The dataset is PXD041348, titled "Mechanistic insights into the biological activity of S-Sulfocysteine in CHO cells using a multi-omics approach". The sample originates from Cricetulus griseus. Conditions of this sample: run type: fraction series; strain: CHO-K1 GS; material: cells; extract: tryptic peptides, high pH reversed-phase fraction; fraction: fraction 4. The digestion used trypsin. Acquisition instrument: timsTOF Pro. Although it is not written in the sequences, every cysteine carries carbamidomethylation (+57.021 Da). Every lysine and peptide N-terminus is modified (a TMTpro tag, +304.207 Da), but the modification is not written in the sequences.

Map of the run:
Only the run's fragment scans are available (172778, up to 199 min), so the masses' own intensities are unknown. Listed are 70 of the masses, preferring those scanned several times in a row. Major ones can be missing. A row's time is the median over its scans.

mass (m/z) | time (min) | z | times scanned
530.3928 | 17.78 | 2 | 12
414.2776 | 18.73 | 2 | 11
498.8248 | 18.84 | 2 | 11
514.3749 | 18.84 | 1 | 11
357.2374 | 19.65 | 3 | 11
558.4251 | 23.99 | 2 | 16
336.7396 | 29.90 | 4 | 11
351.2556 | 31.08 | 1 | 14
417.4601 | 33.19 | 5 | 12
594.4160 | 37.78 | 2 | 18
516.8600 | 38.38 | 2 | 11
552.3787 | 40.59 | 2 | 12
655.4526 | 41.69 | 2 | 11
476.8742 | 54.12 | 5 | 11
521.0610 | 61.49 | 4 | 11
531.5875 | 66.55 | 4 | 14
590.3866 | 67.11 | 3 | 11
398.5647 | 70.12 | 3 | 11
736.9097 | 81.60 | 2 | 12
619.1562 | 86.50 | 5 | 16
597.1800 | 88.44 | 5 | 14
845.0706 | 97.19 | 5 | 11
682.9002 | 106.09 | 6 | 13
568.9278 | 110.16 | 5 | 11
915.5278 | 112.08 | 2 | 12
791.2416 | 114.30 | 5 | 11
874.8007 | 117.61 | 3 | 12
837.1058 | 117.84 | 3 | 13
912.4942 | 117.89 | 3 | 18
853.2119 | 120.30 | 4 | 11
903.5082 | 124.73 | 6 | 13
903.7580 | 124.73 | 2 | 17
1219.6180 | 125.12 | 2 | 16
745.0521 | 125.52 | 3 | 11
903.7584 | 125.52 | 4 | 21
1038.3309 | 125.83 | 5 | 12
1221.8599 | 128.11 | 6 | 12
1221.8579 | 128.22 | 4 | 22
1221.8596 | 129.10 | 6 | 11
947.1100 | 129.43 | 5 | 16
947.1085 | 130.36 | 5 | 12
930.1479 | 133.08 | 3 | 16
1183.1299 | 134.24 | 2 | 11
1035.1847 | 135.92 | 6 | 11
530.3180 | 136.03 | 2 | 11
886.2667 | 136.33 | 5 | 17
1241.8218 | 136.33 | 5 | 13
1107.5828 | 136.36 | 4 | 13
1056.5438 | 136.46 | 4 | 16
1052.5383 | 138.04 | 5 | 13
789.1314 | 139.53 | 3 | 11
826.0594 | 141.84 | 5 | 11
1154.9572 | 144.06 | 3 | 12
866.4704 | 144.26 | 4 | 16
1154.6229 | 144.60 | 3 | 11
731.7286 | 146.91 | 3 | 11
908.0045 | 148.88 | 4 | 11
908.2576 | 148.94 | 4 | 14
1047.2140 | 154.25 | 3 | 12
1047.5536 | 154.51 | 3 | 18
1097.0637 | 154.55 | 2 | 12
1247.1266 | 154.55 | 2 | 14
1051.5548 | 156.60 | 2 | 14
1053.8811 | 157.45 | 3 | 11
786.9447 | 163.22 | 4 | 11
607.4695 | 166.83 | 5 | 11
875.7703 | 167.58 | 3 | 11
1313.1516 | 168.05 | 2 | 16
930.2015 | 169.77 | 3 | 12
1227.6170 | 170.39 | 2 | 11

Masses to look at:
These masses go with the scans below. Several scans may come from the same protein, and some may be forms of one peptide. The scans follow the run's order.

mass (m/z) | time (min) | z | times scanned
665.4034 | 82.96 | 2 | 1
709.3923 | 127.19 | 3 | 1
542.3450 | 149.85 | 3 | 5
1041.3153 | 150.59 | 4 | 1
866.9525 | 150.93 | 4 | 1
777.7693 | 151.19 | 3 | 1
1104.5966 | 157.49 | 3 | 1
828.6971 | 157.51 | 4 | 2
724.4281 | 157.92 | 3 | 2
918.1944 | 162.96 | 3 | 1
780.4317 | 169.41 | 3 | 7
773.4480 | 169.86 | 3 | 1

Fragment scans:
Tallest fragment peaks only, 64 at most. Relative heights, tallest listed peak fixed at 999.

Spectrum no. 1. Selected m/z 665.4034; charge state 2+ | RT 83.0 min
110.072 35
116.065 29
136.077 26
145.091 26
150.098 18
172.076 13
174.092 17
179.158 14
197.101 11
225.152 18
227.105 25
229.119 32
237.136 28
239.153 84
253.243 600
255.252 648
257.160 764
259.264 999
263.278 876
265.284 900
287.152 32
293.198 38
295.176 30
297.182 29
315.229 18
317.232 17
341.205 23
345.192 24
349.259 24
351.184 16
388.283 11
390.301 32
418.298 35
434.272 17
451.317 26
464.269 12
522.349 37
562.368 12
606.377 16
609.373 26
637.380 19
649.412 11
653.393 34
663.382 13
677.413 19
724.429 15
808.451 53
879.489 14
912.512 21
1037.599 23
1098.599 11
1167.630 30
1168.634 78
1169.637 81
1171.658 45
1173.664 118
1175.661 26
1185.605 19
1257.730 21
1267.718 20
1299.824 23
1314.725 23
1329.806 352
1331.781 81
Annotation: y1 at 451.317; y2 at 522.349; y3 at 653.393; y4 at 724.429; y6 at 912.512; b1 at 418.298; b3 at 606.377; b4 at 677.413; b5 at 808.451; b6 at 879.489; a1 at 390.301; precursor at 1329.806
Peptide matches:
* ITSAMAK - 90%

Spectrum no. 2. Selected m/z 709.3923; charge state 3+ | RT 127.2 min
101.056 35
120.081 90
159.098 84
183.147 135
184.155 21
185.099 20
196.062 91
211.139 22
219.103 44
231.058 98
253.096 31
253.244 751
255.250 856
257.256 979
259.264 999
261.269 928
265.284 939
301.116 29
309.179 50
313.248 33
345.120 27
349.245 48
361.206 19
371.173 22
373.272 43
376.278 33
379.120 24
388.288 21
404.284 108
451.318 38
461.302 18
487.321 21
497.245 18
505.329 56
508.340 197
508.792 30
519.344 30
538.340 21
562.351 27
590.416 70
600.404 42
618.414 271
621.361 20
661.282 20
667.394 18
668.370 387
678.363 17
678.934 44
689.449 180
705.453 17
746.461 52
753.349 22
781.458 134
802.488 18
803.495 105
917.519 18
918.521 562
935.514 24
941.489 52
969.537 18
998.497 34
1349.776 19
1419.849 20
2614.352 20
Annotation: y1 at 451.318; y2 at 508.340; y3 at 668.370; y4 at 781.458; y5 at 941.489; y6 at 998.497; b1 at 404.284; b2 at 505.329; b3 at 618.414; b4 at 689.449; b5 at 746.461; b6 at 803.495; b7 at 918.521; b2-H2O at 487.321; b3-H2O at 600.404; a3 at 590.416; int AGGD at 301.116
Peptide matches:
* VTLAGGDPLGCICGK - 99%

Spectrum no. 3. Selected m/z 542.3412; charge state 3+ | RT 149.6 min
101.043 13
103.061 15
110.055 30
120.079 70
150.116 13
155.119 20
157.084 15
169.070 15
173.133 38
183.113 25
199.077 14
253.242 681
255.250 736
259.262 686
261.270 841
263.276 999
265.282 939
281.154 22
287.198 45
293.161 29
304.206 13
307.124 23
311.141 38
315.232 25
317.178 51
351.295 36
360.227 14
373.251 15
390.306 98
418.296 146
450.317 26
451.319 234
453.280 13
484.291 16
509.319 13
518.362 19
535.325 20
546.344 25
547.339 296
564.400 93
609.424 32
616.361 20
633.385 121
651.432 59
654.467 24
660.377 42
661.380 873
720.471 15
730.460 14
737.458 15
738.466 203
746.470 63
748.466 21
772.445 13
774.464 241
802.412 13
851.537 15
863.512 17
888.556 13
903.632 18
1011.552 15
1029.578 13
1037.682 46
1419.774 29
Annotation: y1 at 451.319; y2 at 564.400; y3 at 651.432; y4 at 738.466; y7+++ at 360.227; b1 at 418.296; b2 at 547.339; b3 at 661.380; b4 at 774.464; a3 at 633.385; a4 at 746.470
Peptide matches:
* LENIISSLK - 99%

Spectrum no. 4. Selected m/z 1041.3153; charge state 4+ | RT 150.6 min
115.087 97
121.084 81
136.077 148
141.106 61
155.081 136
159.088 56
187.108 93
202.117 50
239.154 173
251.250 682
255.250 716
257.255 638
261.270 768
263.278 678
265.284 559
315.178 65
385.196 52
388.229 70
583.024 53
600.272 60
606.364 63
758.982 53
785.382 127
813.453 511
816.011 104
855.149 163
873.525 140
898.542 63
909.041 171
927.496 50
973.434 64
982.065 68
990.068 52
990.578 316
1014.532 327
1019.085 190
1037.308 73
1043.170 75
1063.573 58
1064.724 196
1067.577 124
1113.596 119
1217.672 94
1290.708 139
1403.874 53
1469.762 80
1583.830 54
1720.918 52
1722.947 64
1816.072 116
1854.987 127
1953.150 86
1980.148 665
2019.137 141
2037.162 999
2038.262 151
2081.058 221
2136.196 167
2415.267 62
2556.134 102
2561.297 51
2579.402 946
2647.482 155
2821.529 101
Annotation: y4 at 388.229; y8 at 813.453; y9 at 927.496; y10 at 1014.532; y11 at 1113.596; y15 at 1583.830; b4 at 1064.724; b7 at 1403.874; b8++ at 758.982; b9++ at 816.011; b10++ at 873.525; b11++ at 909.041; b12 at 1980.148; b12++ at 990.578; b13 at 2037.162; b13++ at 1019.085; b18 at 2579.402; b20 at 2821.529; b12-NH3++ at 982.065; b13-H2O at 2019.137; int GP at 155.081; int VS at 187.108; imm Y at 136.077
Peptide matches:
* LITKPQNLNDAYGPPSNFLEIDVSNPQTVGVGR - 90%

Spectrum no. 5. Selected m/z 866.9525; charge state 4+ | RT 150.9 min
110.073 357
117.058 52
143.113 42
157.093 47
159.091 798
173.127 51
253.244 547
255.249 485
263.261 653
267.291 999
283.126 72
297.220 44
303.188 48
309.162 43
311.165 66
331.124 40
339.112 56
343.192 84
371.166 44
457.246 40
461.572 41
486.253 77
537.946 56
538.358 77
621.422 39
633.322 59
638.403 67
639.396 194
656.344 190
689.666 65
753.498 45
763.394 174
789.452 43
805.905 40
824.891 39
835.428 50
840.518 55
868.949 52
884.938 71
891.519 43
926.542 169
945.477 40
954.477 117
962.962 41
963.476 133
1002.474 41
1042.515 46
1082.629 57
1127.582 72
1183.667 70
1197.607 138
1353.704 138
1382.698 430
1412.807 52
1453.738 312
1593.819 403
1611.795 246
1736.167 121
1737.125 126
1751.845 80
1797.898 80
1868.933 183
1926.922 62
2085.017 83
Annotation: y2 at 538.358; y3 at 639.396; y6 at 926.542; y8 at 1082.629; y9 at 1183.667; b10 at 1197.607; b12++ at 656.344; b13 at 1382.698; b14 at 1453.738; b16 at 1611.795; b17 at 1797.898; b18 at 1868.933; b19++ at 963.476; b16-H2O at 1593.819; b19-H2O++ at 954.477; imm H at 110.073; imm W at 159.091
Peptide matches:
* DVHAASSPGAGGAAASWAGWAVTGVSSLTSK - 90%

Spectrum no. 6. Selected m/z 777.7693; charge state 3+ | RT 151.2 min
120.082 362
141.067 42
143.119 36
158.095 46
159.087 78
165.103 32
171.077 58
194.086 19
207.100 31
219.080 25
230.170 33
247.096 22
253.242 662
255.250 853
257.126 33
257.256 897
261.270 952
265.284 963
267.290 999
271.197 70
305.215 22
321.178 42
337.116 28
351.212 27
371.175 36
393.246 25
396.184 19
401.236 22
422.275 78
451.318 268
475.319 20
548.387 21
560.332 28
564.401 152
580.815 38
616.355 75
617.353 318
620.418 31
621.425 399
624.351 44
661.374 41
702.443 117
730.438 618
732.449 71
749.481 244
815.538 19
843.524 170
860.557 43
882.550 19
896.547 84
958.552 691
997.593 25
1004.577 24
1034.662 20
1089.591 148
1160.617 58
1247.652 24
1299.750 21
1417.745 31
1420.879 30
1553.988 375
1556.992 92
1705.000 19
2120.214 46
Annotation: y1 at 451.318; y2 at 564.401; y3 at 621.425; y4 at 749.481; y5 at 896.547; y6 at 997.593; b3 at 560.332; b4 at 617.353; b5 at 730.438; b6 at 843.524; b7 at 958.552; b8 at 1089.591; b9 at 1160.617; b10 at 1247.652; y4-NH3 at 732.449; b12-H2O at 1417.745; a2 at 475.319; a5 at 702.443; imm F at 120.082; whole tag at 305.215
Peptide matches:
* PTGGIIDMASSTFQGIK - 99%

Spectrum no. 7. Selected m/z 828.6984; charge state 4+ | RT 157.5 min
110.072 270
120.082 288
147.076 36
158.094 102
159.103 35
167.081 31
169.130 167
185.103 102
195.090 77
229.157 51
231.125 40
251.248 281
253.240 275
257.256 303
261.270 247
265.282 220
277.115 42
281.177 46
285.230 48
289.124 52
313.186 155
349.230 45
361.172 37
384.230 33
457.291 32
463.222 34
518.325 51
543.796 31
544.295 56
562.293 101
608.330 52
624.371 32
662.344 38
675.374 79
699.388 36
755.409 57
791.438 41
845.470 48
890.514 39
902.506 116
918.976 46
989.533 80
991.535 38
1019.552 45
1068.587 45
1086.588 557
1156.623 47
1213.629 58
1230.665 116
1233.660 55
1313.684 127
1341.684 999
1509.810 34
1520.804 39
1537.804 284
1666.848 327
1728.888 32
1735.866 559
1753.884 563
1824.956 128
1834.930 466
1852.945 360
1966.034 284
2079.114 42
Annotation: y5 at 463.222; y6 at 562.293; y7 at 675.374; y9 at 845.470; y10 at 902.506; y11 at 989.533; y12 at 1086.588; y12++ at 543.796; y13 at 1233.660; b2 at 518.325; b4 at 791.438; b5 at 890.514; b6 at 1019.552; b7 at 1156.623; b8 at 1213.629; b9 at 1341.684; b11 at 1537.804; b12 at 1666.848; b13 at 1753.884; b14 at 1852.945; b15 at 1966.034; b16 at 2079.114; y1-NH3 at 158.094; y12-H2O at 1068.587; y13-H2O++ at 608.330; b9-H2O++ at 662.344; b13-H2O at 1735.866; b14-H2O at 1834.930; a9 at 1313.684; a11 at 1509.810; a14 at 1824.956; imm H at 110.072; imm F at 120.082
Peptide matches:
* NVLCVEHGQPVESVLLFPSGGLLVSSGGR - 99%

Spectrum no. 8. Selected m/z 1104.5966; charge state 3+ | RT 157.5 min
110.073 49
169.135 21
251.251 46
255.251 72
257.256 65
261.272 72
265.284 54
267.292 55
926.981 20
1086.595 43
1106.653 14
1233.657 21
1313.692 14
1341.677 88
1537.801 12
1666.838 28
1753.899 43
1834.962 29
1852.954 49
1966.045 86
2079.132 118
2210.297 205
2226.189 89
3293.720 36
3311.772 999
Same neutral mass as scan 7, in a different charge state and at about the same time. Recurring here: that scan's b11, b12, b13, b14, b15, b16, y12 and y13.
Annotation: y12 at 1086.595; y13 at 1233.657; b9 at 1341.677; b11 at 1537.801; b12 at 1666.838; b13 at 1753.899; b14 at 1852.954; b14++ at 926.981; b15 at 1966.045; b16 at 2079.132; b17 at 2226.189; b14-H2O at 1834.962; a9 at 1313.692; precursor at 3311.772; imm H at 110.073
Peptide matches:
* NVLCVEHGQPVESVLLFPSGGLLVSSGGR - 90%

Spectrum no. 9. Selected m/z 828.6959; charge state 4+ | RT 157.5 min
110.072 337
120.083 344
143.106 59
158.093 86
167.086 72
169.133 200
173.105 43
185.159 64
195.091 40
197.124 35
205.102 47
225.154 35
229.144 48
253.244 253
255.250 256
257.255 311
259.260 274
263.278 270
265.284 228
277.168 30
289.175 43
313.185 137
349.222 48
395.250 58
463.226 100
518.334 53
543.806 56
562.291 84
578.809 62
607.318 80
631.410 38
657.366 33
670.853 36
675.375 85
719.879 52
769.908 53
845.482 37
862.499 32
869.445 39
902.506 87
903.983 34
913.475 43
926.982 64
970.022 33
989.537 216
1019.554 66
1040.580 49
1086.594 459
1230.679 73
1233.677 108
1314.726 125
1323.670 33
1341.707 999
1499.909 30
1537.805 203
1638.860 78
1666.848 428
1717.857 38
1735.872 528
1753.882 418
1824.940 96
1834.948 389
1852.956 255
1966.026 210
Same precursor as scan 7 and at about the same time. The peaks in common include that scan's y6, y7, y9, y10, y11, y12, y12++ and y13.
Annotation: y5 at 463.226; y6 at 562.291; y7 at 675.375; y9 at 845.482; y10 at 902.506; y11 at 989.537; y12 at 1086.594; y12++ at 543.806; y13 at 1233.677; b2 at 518.334; b3 at 631.410; b6 at 1019.554; b7++ at 578.809; b8++ at 607.318; b9 at 1341.707; b10++ at 719.879; b11 at 1537.805; b12 at 1666.848; b13 at 1753.882; b14 at 1852.956; b14++ at 926.982; b15 at 1966.026; y1-NH3 at 158.093; y7-H2O at 657.366; b9-H2O at 1323.670; b13-H2O at 1735.872; b14-H2O at 1834.948; a12 at 1638.860; imm H at 110.072; imm F at 120.083
Peptide matches:
* NVLCVEHGQPVESVLLFPSGGLLVSSGGR - 99%

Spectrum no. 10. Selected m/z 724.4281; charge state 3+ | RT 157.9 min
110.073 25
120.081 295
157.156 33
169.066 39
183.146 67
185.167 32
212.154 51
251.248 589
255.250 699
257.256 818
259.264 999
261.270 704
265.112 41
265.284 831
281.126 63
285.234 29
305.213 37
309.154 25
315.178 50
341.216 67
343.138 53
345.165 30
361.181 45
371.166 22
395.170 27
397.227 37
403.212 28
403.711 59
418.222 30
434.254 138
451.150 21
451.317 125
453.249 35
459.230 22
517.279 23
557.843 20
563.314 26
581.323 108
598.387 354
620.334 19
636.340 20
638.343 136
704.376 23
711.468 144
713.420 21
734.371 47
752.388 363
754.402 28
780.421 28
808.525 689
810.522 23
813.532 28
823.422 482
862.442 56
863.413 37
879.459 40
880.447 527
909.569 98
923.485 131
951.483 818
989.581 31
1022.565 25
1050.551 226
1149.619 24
Annotation: y1 at 451.317; y2 at 598.387; y3 at 711.468; y4 at 808.525; y5 at 909.569; b1 at 434.254; b2 at 581.323; b3 at 638.343; b4 at 752.388; b5 at 823.422; b6 at 880.447; b7 at 951.483; b8 at 1050.551; b9 at 1149.619; b2-H2O at 563.314; b3-H2O at 620.334; b4-H2O at 734.371; b6-H2O at 862.442; b6-NH3 at 863.413; a7 at 923.485; imm F at 120.081; whole tag at 305.213
Peptide matches:
* EFGNAGAVVLTPLFK - 99%

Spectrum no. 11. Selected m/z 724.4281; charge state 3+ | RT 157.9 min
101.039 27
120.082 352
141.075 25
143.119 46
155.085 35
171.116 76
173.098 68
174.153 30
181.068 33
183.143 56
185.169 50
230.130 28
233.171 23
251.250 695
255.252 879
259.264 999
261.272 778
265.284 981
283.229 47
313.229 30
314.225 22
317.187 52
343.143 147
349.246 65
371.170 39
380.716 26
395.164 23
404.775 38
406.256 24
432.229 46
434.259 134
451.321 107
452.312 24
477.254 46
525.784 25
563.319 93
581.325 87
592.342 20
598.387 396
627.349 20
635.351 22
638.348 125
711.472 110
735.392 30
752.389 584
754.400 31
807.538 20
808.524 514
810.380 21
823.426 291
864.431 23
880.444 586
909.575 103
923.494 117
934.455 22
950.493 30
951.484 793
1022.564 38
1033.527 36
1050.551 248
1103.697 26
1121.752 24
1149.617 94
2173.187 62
The same precursor as scan 10 and at about the same time. Shared peaks include that scan's b7, b8, b9, y1, y2, y3, y4 and y5.
Annotation: y1 at 451.321; y2 at 598.387; y3 at 711.472; y4 at 808.524; y5 at 909.575; b1 at 434.259; b2 at 581.325; b3 at 638.348; b4 at 752.389; b5 at 823.426; b6 at 880.444; b7 at 951.484; b8 at 1050.551; b9 at 1149.617; b2-H2O at 563.319; b7-NH3 at 934.455; b8-NH3 at 1033.527; a7 at 923.494; a8 at 1022.564; imm F at 120.082
Peptide matches:
* EFGNAGAVVLTPLFK - 99%

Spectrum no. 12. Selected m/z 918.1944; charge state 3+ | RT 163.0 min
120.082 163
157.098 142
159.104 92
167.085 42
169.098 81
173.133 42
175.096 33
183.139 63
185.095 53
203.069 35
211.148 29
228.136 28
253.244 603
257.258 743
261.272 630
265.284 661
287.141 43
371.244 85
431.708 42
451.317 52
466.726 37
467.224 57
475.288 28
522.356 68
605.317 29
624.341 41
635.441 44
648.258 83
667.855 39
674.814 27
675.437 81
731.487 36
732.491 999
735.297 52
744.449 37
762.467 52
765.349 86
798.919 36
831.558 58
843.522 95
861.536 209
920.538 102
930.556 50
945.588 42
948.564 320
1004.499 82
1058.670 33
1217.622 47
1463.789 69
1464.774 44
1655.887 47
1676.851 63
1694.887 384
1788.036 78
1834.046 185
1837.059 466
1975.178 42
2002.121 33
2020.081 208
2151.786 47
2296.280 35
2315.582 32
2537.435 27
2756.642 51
Annotation: y1 at 451.317; y2 at 522.356; y3 at 635.441; y4 at 732.491; y5 at 831.558; y6 at 945.588; y7 at 1058.670; b4 at 675.437; b5 at 762.467; b6 at 861.536; b7 at 948.564; b14 at 1694.887; b5-H2O at 744.449; b6-H2O at 843.522; b7-H2O at 930.556; b14-H2O at 1676.851; int PSDSFN at 648.258; imm F at 120.082
Peptide matches:
* GLTVSVSPSDSFNVLNVPLAK - 99%

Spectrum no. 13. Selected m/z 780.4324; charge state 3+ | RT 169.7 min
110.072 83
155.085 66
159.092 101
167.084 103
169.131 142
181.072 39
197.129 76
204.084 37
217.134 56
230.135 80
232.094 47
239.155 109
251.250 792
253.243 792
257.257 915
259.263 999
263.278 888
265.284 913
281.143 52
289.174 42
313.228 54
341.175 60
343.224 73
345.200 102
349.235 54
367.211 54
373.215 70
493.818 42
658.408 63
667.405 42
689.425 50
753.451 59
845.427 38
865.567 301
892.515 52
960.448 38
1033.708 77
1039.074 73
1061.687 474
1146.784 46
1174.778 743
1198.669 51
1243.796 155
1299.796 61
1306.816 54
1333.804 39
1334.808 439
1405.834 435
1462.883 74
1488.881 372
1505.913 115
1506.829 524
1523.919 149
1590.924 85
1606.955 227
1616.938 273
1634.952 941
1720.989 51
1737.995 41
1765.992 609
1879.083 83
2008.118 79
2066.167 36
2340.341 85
Annotation: y12++ at 658.408; b12 at 1506.829; b14 at 1720.989; b17 at 2066.167
Peptide matches:
* TAANAQYRGVLGTILTMVR - 60%
* something else - 40%

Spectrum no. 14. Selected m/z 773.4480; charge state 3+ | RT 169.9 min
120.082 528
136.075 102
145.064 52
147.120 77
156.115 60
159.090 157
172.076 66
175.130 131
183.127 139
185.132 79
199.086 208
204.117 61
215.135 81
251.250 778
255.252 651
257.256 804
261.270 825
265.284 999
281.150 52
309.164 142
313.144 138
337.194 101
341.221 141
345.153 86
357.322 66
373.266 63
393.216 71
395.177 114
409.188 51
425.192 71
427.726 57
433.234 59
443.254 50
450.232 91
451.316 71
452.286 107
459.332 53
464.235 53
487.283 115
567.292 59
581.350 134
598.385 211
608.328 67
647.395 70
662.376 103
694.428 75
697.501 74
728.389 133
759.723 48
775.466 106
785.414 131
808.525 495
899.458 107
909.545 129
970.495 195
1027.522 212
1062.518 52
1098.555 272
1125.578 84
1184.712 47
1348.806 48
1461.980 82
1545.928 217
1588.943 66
Compared with scan 10, this peptide measures about 147.06 Da heavier. Recurring here: scan 10's y1, y2 and y4. Moved by the same mass: scan 10's b2 to 728.389 (b3 here), b3 to 785.414 (b4 here), b4 to 899.458 (b5 here), b5 to 970.495 (b6 here), b6 to 1027.522 (b7 here).
Annotation: y1 at 451.316; y2 at 598.385; y4 at 808.525; b1 at 452.286; b3 at 728.389; b4 at 785.414; b5 at 899.458; b6 at 970.495; b7 at 1027.522; b8 at 1098.555; imm F at 120.082
Peptide matches:
* FEFGNAGAVVLTPLFK - 99%

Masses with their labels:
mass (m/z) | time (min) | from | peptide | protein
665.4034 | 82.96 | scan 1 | ITSAMAK | Vps13a
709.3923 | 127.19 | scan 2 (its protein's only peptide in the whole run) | VTLAGGDPLGCICGK | Itprip (rests on one peptide)
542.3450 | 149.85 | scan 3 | LENIISSLK | Vps13a
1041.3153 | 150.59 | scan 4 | LITKPQNLNDAYGPPSNFLEIDVSNPQTVGVGR | Snx3
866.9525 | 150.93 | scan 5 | DVHAASSPGAGGAAASWAGWAVTGVSSLTSK | Scyl1
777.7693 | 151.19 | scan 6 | PTGGIIDMASSTFQGIK | Vps13a
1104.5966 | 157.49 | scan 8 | NVLCVEHGQPVESVLLFPSGGLLVSSGGR | U3 small nucleolar RNA-associated protein 15 homolog (A0A8C2M625)
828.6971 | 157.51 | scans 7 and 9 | NVLCVEHGQPVESVLLFPSGGLLVSSGGR | U3 small nucleolar RNA-associated protein 15 homolog (A0A8C2M625)
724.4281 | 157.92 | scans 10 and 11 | EFGNAGAVVLTPLFK | Scyl1
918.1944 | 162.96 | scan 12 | GLTVSVSPSDSFNVLNVPLAK | Vps13a
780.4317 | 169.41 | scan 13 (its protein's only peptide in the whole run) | TAANAQYRGVLGTILTMVR (uncertain) | Mitochondrial uncoupling protein 2 (G3I9W2), if the peptide is right (rests on one peptide)
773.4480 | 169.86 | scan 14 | FEFGNAGAVVLTPLFK | Scyl1

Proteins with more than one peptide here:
- Scans 1, 3, 6 and 12: 4 peptides of Vacuolar protein sorting-associated protein 13A isoform X4 (Vps13a, A0A9J7FLN3). These scans cover residues 1425-1433, 1877-1897, 2916-2922 and 3001-3017 of its 3166 residues.
- Scans 5, 10, 11 and 14: 3 peptides of N-terminal kinase-like protein (Scyl1, G3IGT2). These scans cover residues 321-336 and 553-583 of its 805 residues.